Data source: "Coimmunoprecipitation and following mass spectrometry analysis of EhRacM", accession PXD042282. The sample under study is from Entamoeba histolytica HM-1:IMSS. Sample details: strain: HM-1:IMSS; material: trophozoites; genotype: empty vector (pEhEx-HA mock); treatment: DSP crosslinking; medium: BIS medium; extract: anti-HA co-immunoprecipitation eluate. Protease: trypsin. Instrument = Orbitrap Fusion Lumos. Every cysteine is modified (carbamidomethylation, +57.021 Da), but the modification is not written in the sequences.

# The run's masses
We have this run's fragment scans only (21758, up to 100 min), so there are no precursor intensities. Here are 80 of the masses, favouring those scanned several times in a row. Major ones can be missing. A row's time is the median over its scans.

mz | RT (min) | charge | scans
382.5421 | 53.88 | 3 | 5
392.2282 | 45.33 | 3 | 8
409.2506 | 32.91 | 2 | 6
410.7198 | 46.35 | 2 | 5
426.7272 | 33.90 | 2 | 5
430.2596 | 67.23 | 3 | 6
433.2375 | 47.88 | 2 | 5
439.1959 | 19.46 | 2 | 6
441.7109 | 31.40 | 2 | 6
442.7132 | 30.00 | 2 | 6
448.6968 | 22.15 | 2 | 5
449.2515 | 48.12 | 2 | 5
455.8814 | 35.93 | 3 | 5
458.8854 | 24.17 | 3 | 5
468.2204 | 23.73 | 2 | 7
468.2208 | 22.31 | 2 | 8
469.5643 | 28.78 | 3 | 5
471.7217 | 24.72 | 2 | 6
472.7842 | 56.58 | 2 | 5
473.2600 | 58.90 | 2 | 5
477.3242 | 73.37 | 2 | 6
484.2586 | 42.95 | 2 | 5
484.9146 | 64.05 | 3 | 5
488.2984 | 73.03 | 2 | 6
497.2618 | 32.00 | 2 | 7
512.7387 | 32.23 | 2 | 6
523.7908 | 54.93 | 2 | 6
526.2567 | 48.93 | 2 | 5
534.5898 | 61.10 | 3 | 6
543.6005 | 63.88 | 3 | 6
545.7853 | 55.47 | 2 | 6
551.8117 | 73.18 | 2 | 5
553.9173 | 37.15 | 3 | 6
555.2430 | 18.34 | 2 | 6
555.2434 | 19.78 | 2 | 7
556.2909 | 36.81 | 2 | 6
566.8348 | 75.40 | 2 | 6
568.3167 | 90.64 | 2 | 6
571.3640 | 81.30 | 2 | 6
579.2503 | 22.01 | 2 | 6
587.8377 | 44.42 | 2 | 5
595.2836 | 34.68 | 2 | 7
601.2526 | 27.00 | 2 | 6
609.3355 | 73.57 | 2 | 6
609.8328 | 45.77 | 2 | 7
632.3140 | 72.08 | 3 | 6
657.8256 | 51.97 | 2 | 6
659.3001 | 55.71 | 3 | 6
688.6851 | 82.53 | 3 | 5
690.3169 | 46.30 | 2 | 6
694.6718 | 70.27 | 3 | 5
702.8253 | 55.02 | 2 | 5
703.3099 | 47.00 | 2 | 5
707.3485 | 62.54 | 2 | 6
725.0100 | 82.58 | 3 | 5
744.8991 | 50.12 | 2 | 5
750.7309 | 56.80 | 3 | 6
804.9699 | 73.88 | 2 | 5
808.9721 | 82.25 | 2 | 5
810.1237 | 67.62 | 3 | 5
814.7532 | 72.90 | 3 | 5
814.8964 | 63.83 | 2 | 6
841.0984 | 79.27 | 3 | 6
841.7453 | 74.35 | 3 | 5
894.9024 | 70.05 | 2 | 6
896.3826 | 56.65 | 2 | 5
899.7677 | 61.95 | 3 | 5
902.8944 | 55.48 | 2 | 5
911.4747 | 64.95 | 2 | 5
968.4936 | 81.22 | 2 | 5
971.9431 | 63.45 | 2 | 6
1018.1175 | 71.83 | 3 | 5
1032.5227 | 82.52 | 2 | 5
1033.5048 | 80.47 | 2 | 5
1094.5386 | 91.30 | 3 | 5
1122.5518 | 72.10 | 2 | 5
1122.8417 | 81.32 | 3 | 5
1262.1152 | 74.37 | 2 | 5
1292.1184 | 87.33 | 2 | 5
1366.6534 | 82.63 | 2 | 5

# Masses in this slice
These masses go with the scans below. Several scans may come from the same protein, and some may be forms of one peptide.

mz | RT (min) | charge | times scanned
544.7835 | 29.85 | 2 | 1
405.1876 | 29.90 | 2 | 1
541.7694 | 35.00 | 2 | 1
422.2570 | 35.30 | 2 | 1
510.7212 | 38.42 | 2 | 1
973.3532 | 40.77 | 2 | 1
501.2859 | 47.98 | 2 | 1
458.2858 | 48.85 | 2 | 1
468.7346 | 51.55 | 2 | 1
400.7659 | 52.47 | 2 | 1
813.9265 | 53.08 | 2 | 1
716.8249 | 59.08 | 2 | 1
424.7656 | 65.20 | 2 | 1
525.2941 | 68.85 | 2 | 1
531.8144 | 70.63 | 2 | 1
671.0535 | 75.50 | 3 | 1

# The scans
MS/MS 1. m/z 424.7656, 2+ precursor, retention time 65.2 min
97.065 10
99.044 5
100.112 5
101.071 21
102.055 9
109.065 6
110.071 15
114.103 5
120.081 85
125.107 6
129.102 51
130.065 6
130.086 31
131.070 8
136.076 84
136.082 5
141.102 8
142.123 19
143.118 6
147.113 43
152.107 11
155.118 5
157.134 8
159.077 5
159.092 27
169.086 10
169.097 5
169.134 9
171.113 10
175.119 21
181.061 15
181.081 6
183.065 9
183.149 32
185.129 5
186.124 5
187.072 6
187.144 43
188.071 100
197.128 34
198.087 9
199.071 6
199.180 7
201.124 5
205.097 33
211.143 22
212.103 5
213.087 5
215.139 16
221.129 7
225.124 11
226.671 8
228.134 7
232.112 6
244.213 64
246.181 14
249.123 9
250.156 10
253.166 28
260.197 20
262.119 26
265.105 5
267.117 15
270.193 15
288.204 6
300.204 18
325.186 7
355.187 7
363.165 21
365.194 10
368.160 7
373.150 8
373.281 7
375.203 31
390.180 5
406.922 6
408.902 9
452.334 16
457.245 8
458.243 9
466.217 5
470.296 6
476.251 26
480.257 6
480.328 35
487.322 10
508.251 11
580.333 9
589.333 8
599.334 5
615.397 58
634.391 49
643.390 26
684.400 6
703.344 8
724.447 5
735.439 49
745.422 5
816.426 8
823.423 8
Proposed sequence: LTFNLIK, 0.99
Protein: Pep3/Vps18 beta-propeller domain-containing protein (EHI_040650, C4M5P4)
Explained peaks: 147.113 y1; 260.197 y2; 373.281 y3; 487.322 y4; 634.391 y5; 735.439 y6; 215.139 b2; 476.251 b4; 589.333 b5; 129.102 y1-H2O; 130.086 y1-NH3; 470.296 y4-NH3; 197.128 b2-H2O; 458.243 b4-H2O; 187.144 a2; 363.165 TFN internal; 375.203 FNL internal; 120.081 imm F

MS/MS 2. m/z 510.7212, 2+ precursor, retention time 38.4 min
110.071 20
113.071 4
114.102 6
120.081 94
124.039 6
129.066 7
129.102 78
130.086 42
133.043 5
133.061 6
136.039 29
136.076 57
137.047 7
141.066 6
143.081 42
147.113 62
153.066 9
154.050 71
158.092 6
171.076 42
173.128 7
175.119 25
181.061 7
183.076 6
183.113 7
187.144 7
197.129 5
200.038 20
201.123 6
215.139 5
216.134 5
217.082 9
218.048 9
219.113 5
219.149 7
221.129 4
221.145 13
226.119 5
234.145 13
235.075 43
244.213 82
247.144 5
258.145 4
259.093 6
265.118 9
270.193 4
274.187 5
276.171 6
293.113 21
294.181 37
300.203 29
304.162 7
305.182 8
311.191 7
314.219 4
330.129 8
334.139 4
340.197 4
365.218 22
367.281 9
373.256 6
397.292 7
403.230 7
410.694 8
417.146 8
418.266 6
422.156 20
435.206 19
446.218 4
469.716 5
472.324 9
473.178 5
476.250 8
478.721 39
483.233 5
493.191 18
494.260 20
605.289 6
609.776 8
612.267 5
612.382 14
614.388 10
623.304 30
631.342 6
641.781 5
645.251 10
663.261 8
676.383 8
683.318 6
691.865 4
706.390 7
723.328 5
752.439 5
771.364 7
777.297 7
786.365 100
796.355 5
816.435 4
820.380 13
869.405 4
Proposed sequence: SM[+15.9949]YEEAFK, 0.99
Protein: Pep3/Vps18 beta-propeller domain-containing protein (EHI_040650, C4M5P4)
Explained peaks: 147.113 y1; 294.181 y2; 365.218 y3; 494.260 y4; 623.304 y5; 786.365 y6; 235.075 b2; 129.102 y1-H2O; 130.086 y1-NH3; 276.171 y2-H2O; 476.250 y4-H2O; 605.289 y5-H2O; 869.405 y7-CH4SO; 171.076 b2-CH4SO; 334.139 b3-CH4SO; 663.261 b6-CH4SO; 478.721 p-CH4SO++; 330.129 EEA internal; 422.156 YEE internal; 493.191 YEEA internal; 120.081 imm F; 136.076 imm Y

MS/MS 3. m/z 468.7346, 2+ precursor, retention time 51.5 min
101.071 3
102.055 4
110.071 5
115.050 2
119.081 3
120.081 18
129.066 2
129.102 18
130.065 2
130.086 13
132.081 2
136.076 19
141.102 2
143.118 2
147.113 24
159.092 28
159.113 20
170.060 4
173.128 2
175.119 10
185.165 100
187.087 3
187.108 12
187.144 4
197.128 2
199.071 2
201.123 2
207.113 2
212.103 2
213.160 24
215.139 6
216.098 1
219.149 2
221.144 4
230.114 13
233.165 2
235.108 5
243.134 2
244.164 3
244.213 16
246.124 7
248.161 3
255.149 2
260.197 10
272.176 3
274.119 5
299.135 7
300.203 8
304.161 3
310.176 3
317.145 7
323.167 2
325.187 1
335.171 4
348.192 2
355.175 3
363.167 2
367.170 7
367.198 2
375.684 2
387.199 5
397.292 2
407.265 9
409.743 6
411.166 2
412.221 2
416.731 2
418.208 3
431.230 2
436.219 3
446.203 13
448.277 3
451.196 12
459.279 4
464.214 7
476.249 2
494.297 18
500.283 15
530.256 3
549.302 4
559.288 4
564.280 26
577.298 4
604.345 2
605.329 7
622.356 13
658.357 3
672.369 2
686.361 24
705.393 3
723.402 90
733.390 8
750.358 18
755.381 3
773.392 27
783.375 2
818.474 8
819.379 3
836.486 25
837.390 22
Proposed sequence: VSWLM[+15.9949]ER, 0.99
Protein: Pep3/Vps18 beta-propeller domain-containing protein (EHI_040650, C4M5P4)
Explained peaks: 175.119 y1; 304.161 y2; 451.196 y3; 564.280 y4; 750.358 y5; 375.684 y5++; 837.390 y6; 187.108 b2; 387.199 y3-CH4SO; 500.283 y4-CH4SO; 686.361 y5-CH4SO; 367.170 y5-NH3++; 773.392 y6-CH4SO; 819.379 y6-H2O; 355.175 b3-H2O; 159.113 a2; 102.055 imm E; 159.092 imm W
Apparently also in the isolation window: VLTQSFIK [z=2] - 147.113 y1; 213.160 b2; 260.197 y2; 407.265 y3; 494.297 y4; 622.356 y5; 723.402 y6; 836.486 y7

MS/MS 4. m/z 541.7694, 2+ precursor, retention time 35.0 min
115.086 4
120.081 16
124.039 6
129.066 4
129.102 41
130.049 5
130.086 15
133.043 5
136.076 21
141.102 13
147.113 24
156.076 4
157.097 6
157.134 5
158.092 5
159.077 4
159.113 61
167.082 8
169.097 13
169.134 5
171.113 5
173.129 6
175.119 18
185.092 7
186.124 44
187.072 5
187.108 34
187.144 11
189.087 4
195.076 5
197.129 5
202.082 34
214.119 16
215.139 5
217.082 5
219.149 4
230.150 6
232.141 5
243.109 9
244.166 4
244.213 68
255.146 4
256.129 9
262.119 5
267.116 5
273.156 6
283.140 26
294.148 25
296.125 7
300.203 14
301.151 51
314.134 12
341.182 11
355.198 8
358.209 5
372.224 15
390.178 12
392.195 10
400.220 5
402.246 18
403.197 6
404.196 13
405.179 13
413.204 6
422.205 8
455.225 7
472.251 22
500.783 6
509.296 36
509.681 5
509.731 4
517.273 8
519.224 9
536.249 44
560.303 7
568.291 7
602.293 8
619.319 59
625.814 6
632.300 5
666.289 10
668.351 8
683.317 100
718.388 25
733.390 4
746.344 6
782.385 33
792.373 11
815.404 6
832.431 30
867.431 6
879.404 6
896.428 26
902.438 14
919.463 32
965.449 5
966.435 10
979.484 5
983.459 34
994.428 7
Proposed sequence: VSNVFNQM[+15.9949]K, 0.99
Protein: Pep3/Vps18 beta-propeller domain-containing protein (EHI_040650, C4M5P4)
Explained peaks: 147.113 y1; 294.148 y2; 422.205 y3; 536.249 y4; 683.317 y5; 782.385 y6; 896.428 y7; 983.459 y8; 187.108 b2; 301.151 b3; 400.220 b4; 129.102 y1-H2O; 130.086 y1-NH3; 230.150 y2-CH4SO; 358.209 y3-CH4SO; 404.196 y3-H2O; 405.179 y3-NH3; 472.251 y4-CH4SO; 519.224 y4-NH3; 619.319 y5-CH4SO; 666.289 y5-NH3; 718.388 y6-CH4SO; 832.431 y7-CH4SO; 879.404 y7-NH3; 919.463 y8-CH4SO; 965.449 y8-H2O; 966.435 y8-NH3; 169.097 b2-H2O; 283.140 b3-H2O; 159.113 a2; 273.156 a3; 372.224 a4; 390.178 FNQ internal; 120.081 imm F

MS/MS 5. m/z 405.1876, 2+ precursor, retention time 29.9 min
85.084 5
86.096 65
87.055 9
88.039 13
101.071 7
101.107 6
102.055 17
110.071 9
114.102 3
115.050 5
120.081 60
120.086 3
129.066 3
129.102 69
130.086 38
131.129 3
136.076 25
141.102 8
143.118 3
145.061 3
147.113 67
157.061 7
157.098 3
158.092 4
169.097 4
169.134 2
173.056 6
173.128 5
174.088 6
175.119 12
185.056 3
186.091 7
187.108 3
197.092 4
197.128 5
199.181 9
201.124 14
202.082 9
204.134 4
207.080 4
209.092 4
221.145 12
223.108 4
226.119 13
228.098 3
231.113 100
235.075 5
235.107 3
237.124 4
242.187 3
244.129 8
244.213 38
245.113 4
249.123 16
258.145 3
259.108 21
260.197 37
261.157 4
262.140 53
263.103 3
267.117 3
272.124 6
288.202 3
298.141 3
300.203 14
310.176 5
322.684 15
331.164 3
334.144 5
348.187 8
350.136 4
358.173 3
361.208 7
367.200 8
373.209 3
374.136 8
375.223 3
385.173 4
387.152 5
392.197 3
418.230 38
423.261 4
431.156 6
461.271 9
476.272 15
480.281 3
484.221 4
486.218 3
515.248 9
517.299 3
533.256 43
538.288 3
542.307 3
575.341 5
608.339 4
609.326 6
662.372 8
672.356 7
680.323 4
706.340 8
Proposed sequence: EFDGVDK, 0.98
Protein: Pep3/Vps18 beta-propeller domain-containing protein (EHI_040650, C4M5P4)
Explained peaks: 147.113 y1; 262.140 y2; 361.208 y3; 418.230 y4; 533.256 y5; 680.323 y6; 129.102 y1-H2O; 130.086 y1-NH3; 244.129 y2-H2O; 245.113 y2-NH3; 515.248 y5-H2O; 259.108 b2-H2O; 374.136 b3-H2O; 431.156 b4-H2O; 102.055 a1; 249.123 a2; 272.124 DGV internal; 387.152 DGVD internal; 88.039 imm D; 101.107 imm K; 120.081 imm F

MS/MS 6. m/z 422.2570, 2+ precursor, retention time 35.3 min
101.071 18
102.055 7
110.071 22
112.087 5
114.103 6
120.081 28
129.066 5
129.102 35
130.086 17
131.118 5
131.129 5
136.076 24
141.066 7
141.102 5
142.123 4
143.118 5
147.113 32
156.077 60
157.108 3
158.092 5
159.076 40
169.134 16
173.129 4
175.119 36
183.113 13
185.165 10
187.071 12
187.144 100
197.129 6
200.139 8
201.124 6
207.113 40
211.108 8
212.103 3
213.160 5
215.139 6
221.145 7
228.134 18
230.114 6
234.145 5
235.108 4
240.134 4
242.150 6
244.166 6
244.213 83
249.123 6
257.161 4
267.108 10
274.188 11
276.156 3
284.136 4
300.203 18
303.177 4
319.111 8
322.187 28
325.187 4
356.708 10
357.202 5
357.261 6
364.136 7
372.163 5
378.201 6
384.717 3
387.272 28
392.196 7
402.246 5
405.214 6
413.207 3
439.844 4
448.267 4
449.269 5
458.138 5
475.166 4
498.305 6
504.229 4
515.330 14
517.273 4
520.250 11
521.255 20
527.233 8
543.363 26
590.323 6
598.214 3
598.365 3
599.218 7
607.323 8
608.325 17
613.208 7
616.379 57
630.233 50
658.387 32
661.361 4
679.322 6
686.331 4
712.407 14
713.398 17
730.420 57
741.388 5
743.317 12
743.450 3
Proposed sequence: INTQIVR, 0.99
Protein: Pep3/Vps18 beta-propeller domain-containing protein (EHI_040650, C4M5P4)
Explained peaks: 175.119 y1; 274.188 y2; 387.272 y3; 515.330 y4; 616.379 y5; 730.420 y6; 228.134 b2; 157.108 y1-H2O; 158.092 y1-NH3; 257.161 y2-NH3; 498.305 y4-NH3; 598.365 y5-H2O; 712.407 y6-H2O; 713.398 y6-NH3; 356.708 y6-H2O++; 357.202 y6-NH3++; 211.108 b2-NH3; 200.139 a2; 101.071 imm Q; 112.087 imm R-NH3

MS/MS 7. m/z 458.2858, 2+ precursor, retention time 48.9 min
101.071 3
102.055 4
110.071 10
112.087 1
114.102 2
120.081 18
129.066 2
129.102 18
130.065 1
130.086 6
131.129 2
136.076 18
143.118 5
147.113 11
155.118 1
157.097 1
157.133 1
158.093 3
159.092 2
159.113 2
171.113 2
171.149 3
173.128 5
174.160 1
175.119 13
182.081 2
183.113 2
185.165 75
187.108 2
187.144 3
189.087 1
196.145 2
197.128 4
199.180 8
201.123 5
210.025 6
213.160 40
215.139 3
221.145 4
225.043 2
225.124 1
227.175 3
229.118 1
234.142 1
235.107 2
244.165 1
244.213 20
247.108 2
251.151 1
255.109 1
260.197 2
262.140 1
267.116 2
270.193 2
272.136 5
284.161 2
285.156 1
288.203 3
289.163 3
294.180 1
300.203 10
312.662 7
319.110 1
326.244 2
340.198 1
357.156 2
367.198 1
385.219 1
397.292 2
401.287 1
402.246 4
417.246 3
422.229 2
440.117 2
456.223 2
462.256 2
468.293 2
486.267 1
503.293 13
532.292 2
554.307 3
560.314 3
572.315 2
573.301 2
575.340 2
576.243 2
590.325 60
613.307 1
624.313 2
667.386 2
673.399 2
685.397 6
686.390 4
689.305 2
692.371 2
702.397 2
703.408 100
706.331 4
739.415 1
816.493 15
Proposed sequence: VLLSTLNR, 0.99
Protein: Pep3/Vps18 beta-propeller domain-containing protein (EHI_040650, C4M5P4)
Explained peaks: 175.119 y1; 289.163 y2; 402.246 y3; 503.293 y4; 590.325 y5; 703.408 y6; 816.493 y7; 213.160 b2; 326.244 b3; 158.093 y1-NH3; 272.136 y2-NH3; 385.219 y3-NH3; 486.267 y4-NH3; 572.315 y5-H2O; 573.301 y5-NH3; 685.397 y6-H2O; 185.165 a2; 173.128 LS-CO internal; 183.113 LS-H2O internal; 187.144 TL-CO internal; 189.087 ST internal; 197.128 TL-H2O internal; 199.180 LL-CO internal; 201.123 LS internal; 215.139 TL internal; 227.175 LL internal; 112.087 imm R-NH3

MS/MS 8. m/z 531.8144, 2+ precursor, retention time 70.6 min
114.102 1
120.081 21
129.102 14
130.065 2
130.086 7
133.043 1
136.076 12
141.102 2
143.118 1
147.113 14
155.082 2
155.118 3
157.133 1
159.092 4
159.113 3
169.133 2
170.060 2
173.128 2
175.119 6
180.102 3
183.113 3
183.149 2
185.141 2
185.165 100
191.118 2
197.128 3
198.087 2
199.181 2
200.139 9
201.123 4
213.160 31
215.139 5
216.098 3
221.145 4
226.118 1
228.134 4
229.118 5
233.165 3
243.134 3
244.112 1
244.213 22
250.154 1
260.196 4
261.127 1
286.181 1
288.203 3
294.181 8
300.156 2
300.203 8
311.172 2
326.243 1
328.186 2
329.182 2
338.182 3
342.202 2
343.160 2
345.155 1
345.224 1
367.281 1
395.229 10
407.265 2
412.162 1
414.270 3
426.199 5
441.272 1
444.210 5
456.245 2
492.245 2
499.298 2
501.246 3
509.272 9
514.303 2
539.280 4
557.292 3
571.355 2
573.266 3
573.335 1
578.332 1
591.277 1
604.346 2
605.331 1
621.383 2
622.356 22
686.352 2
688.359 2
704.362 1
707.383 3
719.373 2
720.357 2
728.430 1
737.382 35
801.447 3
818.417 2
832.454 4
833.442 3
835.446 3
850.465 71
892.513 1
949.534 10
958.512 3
Proposed sequence: LVIDLNTFK, 0.99
Protein: Pep3/Vps18 beta-propeller domain-containing protein (EHI_040650, C4M5P4)
Explained peaks: 147.113 y1; 294.181 y2; 395.229 y3; 509.272 y4; 622.356 y5; 737.382 y6; 850.465 y7; 949.534 y8; 213.160 b2; 326.243 b3; 441.272 b4; 129.102 y1-H2O; 130.086 y1-NH3; 492.245 y4-NH3; 604.346 y5-H2O; 605.331 y5-NH3; 719.373 y6-H2O; 720.357 y6-NH3; 832.454 y7-H2O; 833.442 y7-NH3; 185.165 a2; 198.087 NT-H2O internal; 200.139 LN-CO internal; 201.123 ID-CO internal; 216.098 NT internal; 228.134 LN internal; 229.118 ID internal; 311.172 LNT-H2O internal; 328.186 VID internal; 329.182 LNT internal; 342.202 IDL internal; 343.160 DLN internal; 444.210 DLNT internal; 456.245 IDLN internal; 120.081 imm F

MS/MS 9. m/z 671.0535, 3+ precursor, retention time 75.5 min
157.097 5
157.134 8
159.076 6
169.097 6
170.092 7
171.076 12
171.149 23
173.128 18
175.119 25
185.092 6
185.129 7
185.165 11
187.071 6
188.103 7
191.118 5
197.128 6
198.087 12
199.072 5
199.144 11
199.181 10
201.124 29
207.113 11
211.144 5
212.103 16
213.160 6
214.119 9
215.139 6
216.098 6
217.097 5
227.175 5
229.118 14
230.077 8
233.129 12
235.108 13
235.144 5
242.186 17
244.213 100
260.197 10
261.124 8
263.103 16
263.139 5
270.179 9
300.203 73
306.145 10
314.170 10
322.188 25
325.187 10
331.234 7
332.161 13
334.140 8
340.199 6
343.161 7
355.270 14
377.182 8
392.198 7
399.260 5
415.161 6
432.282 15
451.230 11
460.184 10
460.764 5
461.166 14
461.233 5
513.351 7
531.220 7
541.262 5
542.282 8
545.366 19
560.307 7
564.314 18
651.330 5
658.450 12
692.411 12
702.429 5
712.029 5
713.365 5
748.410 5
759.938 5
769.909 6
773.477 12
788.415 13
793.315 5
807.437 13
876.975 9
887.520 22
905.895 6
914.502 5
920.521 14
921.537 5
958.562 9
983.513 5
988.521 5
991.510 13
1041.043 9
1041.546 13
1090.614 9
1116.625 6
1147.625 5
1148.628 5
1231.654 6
Proposed sequence: IKIPNLTDGTANDIITAIK, 0.90
Protein: Pep3/Vps18 beta-propeller domain-containing protein (EHI_040650, C4M5P4)
Explained peaks: 260.197 y2; 331.234 y3; 432.282 y4; 545.366 y5; 658.450 y6; 773.477 y7; 887.520 y8; 958.562 y9; 1116.625 y11; 1231.654 y12; 242.186 b2; 355.270 b3; 876.975 y17-NH3++

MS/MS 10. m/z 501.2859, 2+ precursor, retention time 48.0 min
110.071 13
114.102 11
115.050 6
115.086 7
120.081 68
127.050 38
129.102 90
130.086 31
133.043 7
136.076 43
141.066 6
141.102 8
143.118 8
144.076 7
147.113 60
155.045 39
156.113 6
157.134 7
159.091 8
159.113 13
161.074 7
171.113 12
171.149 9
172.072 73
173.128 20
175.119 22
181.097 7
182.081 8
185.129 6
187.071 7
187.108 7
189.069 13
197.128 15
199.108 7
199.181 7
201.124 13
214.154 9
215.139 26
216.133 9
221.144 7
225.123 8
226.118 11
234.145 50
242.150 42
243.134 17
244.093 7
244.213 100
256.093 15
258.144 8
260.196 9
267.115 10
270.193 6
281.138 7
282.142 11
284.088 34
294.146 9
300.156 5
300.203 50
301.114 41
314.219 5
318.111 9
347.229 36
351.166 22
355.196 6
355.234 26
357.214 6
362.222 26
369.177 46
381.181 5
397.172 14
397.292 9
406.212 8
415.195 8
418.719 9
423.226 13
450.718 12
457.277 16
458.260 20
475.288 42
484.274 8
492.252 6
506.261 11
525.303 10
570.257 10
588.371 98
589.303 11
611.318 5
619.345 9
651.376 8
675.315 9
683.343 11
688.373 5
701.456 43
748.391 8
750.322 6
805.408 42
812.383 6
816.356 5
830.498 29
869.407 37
Proposed sequence: GNELIQISK, 0.99
Protein: Pep3/Vps18 beta-propeller domain-containing protein (EHI_040650, C4M5P4)
Explained peaks: 147.113 y1; 234.145 y2; 347.229 y3; 475.288 y4; 588.371 y5; 701.456 y6; 830.498 y7; 172.072 b2; 301.114 b3; 129.102 y1-H2O; 130.086 y1-NH3; 216.133 y2-H2O; 457.277 y4-H2O; 458.260 y4-NH3; 155.045 b2-NH3; 284.088 b3-NH3; 397.172 b4-NH3; 144.076 a2; 355.234 LIQ internal; 484.274 ELIQ internal
Apparently also in the isolation window: MGEIM[+15.9949]FEK [z=2] - 189.069 b2; 318.111 b3; 423.226 y3; 570.257 y4; 683.343 y5; 812.383 y6; 869.407 y7

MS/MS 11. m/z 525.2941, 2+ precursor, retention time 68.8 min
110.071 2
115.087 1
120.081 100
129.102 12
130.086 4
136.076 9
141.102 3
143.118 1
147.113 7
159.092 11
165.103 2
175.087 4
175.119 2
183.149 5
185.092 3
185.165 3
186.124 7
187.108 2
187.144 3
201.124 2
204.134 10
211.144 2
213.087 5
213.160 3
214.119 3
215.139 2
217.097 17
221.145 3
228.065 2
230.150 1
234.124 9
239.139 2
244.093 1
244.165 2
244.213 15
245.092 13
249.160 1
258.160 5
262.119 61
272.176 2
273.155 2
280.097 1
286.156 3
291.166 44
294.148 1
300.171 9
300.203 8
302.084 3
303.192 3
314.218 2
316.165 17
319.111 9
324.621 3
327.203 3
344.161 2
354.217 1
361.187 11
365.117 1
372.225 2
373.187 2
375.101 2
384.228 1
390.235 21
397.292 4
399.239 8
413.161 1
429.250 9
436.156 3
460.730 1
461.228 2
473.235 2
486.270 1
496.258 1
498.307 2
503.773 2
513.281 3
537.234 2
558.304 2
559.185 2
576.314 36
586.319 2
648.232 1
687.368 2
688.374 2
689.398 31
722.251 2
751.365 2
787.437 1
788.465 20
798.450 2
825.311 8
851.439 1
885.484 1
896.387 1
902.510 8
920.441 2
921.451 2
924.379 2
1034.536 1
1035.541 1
Proposed sequence: FNVLWVSGK, 0.99
Protein: Pep3/Vps18 beta-propeller domain-containing protein (EHI_040650, C4M5P4)
Explained peaks: 147.113 y1; 204.134 y2; 291.166 y3; 390.235 y4; 576.314 y5; 689.398 y6; 788.465 y7; 902.510 y8; 262.119 b2; 361.187 b3; 129.102 y1-H2O; 130.086 y1-NH3; 186.124 y2-H2O; 187.108 y2-NH3; 273.155 y3-H2O; 372.225 y4-H2O; 558.304 y5-H2O; 885.484 y8-NH3; 245.092 b2-NH3; 344.161 b3-NH3; 234.124 a2; 185.165 VL-CO internal; 213.160 VL internal; 214.119 NV internal; 258.160 WV-CO internal; 272.176 LW-CO internal; 286.156 WV internal; 300.171 LW internal; 327.203 NVL internal; 373.187 WVS internal; 399.239 VLW internal; 486.270 LWVS internal; 498.307 VLWV internal; 513.281 NVLW internal; 120.081 imm F; 159.092 imm W

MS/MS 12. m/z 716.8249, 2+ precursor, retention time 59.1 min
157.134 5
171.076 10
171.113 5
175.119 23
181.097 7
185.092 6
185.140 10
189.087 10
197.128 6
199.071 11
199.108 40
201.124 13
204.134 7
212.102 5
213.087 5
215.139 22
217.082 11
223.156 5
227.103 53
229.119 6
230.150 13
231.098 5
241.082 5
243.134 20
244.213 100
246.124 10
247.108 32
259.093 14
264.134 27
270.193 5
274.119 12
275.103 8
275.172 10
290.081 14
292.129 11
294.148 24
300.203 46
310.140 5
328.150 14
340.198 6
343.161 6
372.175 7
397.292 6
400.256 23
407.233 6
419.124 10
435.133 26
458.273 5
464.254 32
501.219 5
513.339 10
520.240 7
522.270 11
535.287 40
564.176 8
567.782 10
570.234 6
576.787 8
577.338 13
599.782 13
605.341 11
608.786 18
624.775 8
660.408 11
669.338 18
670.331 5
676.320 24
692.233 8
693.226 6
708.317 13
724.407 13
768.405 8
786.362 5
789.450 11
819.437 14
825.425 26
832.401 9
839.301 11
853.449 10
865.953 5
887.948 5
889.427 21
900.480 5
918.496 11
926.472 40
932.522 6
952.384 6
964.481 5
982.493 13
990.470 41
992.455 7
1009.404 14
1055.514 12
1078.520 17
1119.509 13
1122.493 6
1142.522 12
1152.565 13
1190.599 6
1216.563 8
Proposed sequence: TDPETGYFSLM[+15.9949]R, 0.99
Protein: Pep3/Vps18 beta-propeller domain-containing protein (EHI_040650, C4M5P4)
Explained peaks: 175.119 y1; 522.270 y4; 669.338 y5; 832.401 y6; 889.427 y7; 990.470 y8; 1119.509 y9; 1216.563 y10; 608.786 y10++; 217.082 b2; 458.273 y4-CH4SO; 605.341 y5-CH4SO; 768.405 y6-CH4SO; 825.425 y7-CH4SO; 926.472 y8-CH4SO; 1055.514 y9-CH4SO; 1152.565 y10-CH4SO; 576.787 y10-CH4SO++; 599.782 y10-H2O++; 199.071 b2-H2O; 189.087 a2; 708.317 p-NH3++

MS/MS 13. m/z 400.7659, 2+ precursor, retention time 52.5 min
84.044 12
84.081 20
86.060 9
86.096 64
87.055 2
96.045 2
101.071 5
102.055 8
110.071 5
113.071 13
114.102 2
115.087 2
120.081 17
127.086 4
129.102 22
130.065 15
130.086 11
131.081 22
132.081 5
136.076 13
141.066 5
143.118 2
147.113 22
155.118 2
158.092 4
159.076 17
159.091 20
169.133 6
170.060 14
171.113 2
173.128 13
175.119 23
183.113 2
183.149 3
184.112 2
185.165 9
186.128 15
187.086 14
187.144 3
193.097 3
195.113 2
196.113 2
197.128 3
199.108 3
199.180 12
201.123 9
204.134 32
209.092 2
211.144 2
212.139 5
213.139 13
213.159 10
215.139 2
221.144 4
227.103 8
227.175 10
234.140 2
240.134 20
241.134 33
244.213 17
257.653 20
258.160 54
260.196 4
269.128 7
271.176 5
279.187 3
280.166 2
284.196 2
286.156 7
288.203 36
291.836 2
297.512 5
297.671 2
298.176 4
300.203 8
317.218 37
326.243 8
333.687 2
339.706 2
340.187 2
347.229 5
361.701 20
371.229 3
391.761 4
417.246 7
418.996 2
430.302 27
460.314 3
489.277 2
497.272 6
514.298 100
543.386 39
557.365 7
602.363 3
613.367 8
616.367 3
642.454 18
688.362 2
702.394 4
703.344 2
Proposed sequence: GTVLILGK, 0.99
Protein: Pep3/Vps18 beta-propeller domain-containing protein (EHI_040650, C4M5P4)
Explained peaks: 147.113 y1; 204.134 y2; 317.218 y3; 430.302 y4; 543.386 y5; 642.454 y6; 159.076 b2; 371.229 b4; 129.102 y1-H2O; 130.086 y1-NH3; 141.066 b2-H2O; 240.134 b3-H2O; 131.081 a2; 391.761 p-H2O++; 284.196 ILG internal; 326.243 VLI internal; 84.081 imm K-NH3; 86.096 imm L/I

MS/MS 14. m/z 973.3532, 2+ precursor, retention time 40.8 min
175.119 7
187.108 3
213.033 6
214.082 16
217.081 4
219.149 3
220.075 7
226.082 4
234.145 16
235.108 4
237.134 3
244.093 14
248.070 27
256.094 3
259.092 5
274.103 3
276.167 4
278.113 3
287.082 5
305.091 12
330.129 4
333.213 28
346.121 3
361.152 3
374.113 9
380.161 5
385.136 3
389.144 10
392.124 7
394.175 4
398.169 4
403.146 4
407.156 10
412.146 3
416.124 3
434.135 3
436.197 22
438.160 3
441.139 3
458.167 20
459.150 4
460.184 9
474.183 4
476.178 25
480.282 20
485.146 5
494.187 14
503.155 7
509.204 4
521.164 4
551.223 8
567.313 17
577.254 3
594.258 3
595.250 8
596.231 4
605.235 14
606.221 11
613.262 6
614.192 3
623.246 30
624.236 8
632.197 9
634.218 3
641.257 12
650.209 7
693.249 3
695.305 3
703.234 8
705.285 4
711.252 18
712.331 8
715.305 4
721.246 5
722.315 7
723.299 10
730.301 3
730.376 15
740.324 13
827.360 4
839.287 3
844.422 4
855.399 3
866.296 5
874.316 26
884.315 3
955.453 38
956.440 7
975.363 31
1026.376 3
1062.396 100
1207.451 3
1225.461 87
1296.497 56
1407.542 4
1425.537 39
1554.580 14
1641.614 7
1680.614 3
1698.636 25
Proposed sequence: SCGSEEAYSTYCDCTR, 0.99
Protein: Pep3/Vps18 beta-propeller domain-containing protein (EHI_040650, C4M5P4)
Explained peaks: 175.119 y1; 276.167 y2; 436.197 y3; 551.223 y4; 711.252 y5; 874.316 y6; 975.363 y7; 1062.396 y8; 1225.461 y9; 1296.497 y10; 1425.537 y11; 1554.580 y12; 1641.614 y13; 1698.636 y14; 248.070 b2; 305.091 b3; 392.124 b4; 521.164 b5; 650.209 b6; 721.246 b7; 884.315 b8; 693.249 y5-H2O; 1207.451 y9-H2O; 1407.542 y11-H2O; 1680.614 y14-H2O; 287.082 b3-H2O; 374.113 b4-H2O; 503.155 b5-H2O; 632.197 b6-H2O; 703.234 b7-H2O; 866.296 b8-H2O; 220.075 a2; 217.081 SE internal; 235.108 AY internal; 256.094 GSE-H2O internal; 259.092 EE internal; 274.103 GSE internal; 330.129 EEA internal; 403.146 GSEE internal; 434.135 CGSE internal

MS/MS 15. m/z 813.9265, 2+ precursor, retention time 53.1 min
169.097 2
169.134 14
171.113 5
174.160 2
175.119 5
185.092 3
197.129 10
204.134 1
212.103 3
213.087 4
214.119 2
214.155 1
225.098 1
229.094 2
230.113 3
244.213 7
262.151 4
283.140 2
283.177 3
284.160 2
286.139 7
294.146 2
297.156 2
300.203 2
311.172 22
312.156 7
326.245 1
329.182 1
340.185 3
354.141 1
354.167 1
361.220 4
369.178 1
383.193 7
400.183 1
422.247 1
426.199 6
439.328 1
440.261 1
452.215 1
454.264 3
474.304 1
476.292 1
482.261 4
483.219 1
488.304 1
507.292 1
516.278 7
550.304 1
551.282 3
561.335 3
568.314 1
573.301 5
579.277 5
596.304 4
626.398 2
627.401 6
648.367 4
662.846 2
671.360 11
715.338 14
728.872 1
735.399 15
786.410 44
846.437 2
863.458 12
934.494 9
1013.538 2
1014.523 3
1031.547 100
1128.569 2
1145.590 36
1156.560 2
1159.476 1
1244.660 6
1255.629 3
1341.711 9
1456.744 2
Proposed sequence: GIDPVNPAQSSSIVSR, 0.99
Protein: Pep3/Vps18 beta-propeller domain-containing protein (EHI_040650, C4M5P4)
Explained peaks: 175.119 y1; 262.151 y2; 361.220 y3; 474.304 y4; 561.335 y5; 648.367 y6; 735.399 y7; 863.458 y8; 934.494 y9; 1031.547 y10; 516.278 y10++; 1145.590 y11; 573.301 y11++; 1244.660 y12; 1341.711 y13; 671.360 y13++; 1456.744 y14; 728.872 y14++; 171.113 b2; 286.139 b3; 383.193 b4; 482.261 b5; 596.304 b6; 846.437 y8-NH3; 1013.538 y10-H2O; 1014.523 y10-NH3; 1128.569 y11-NH3; 662.846 y13-NH3++; 579.277 b6-NH3; 454.264 a5; 169.097 PA internal; 169.134 PV-CO internal; 185.092 DP-CO internal; 197.129 PV internal; 212.103 NP internal; 213.087 DP internal; 214.119 VN internal; 283.140 NPA internal; 297.156 PAQ internal; 311.172 PVN internal; 312.156 DPV internal; 426.199 DPVN internal

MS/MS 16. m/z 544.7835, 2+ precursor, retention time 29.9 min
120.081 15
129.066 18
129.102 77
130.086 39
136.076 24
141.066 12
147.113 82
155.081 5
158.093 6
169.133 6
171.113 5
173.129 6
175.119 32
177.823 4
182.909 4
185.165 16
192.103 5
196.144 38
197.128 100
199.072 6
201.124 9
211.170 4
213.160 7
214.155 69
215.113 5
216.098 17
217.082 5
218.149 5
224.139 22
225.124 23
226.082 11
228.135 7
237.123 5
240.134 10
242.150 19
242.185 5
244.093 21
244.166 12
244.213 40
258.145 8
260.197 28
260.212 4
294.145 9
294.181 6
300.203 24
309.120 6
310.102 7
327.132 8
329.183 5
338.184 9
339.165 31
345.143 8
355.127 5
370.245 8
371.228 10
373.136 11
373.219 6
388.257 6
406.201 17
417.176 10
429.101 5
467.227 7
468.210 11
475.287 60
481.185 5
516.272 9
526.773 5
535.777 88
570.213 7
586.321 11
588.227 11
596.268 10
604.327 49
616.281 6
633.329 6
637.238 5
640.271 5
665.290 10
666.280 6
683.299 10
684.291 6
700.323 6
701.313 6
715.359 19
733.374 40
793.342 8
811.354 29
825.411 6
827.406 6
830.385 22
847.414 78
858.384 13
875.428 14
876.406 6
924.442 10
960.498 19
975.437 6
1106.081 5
Proposed sequence: QLNEESQIK, 0.99
Protein: Pep3/Vps18 beta-propeller domain-containing protein (EHI_040650, C4M5P4)
Explained peaks: 147.113 y1; 260.197 y2; 388.257 y3; 475.287 y4; 604.327 y5; 733.374 y6; 847.414 y7; 960.498 y8; 242.150 b2; 701.313 b6; 129.102 y1-H2O; 130.086 y1-NH3; 242.185 y2-H2O; 370.245 y3-H2O; 371.228 y3-NH3; 586.321 y5-H2O; 715.359 y6-H2O; 830.385 y7-NH3; 224.139 b2-H2O; 225.124 b2-NH3; 338.184 b3-H2O; 339.165 b3-NH3; 467.227 b4-H2O; 468.210 b4-NH3; 596.268 b5-H2O; 683.299 b6-H2O; 811.354 b7-H2O; 924.442 b8-H2O; 214.155 a2; 535.777 p-H2O++; 199.072 ES-H2O internal; 216.098 SQ internal; 217.082 ES internal; 226.082 NE-H2O internal; 228.135 LN internal; 244.093 NE internal; 327.132 ESQ-H2O internal; 329.183 SQI internal; 345.143 ESQ internal; 355.127 NEE-H2O internal; 373.136 NEE internal

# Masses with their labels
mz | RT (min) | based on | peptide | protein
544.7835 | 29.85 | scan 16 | QLNEESQIK | Pep3/Vps18 beta-propeller domain-containing protein (C4M5P4)
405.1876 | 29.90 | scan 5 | EFDGVDK | Pep3/Vps18 beta-propeller domain-containing protein (C4M5P4)
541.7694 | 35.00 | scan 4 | VSNVFNQM[+15.9949]K | Pep3/Vps18 beta-propeller domain-containing protein (C4M5P4)
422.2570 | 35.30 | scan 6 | INTQIVR | Pep3/Vps18 beta-propeller domain-containing protein (C4M5P4)
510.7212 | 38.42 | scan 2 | SM[+15.9949]YEEAFK | Pep3/Vps18 beta-propeller domain-containing protein (C4M5P4)
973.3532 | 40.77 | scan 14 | SCGSEEAYSTYCDCTR | Pep3/Vps18 beta-propeller domain-containing protein (C4M5P4)
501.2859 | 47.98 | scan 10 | GNELIQISK | Pep3/Vps18 beta-propeller domain-containing protein (C4M5P4)
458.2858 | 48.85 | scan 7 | VLLSTLNR | Pep3/Vps18 beta-propeller domain-containing protein (C4M5P4)
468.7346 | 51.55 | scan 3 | VSWLM[+15.9949]ER | Pep3/Vps18 beta-propeller domain-containing protein (C4M5P4)
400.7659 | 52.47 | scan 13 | GTVLILGK | Pep3/Vps18 beta-propeller domain-containing protein (C4M5P4)
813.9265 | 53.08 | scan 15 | GIDPVNPAQSSSIVSR | Pep3/Vps18 beta-propeller domain-containing protein (C4M5P4)
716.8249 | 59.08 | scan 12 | TDPETGYFSLM[+15.9949]R | Pep3/Vps18 beta-propeller domain-containing protein (C4M5P4)
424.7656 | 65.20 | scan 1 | LTFNLIK | Pep3/Vps18 beta-propeller domain-containing protein (C4M5P4)
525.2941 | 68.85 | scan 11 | FNVLWVSGK | Pep3/Vps18 beta-propeller domain-containing protein (C4M5P4)
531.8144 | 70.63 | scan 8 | LVIDLNTFK | Pep3/Vps18 beta-propeller domain-containing protein (C4M5P4)
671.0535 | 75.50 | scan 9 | IKIPNLTDGTANDIITAIK | Pep3/Vps18 beta-propeller domain-containing protein (C4M5P4)

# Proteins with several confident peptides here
- Scans 1, 2, 3, 4, 5, 6, 7, 8, 9, 10, 11, 12, 13, 14, 15 and 16: 16 peptides of Pep3/Vps18 beta-propeller domain-containing protein (EHI_040650, C4M5P4). These scans cover residues 385-392, 401-407, 448-466, 480-487, 492-500, 566-577, 585-593, 596-611, 618-626, 729-737, 764-772, 778-791, 796-811 and 817-831 of its 1225 residues.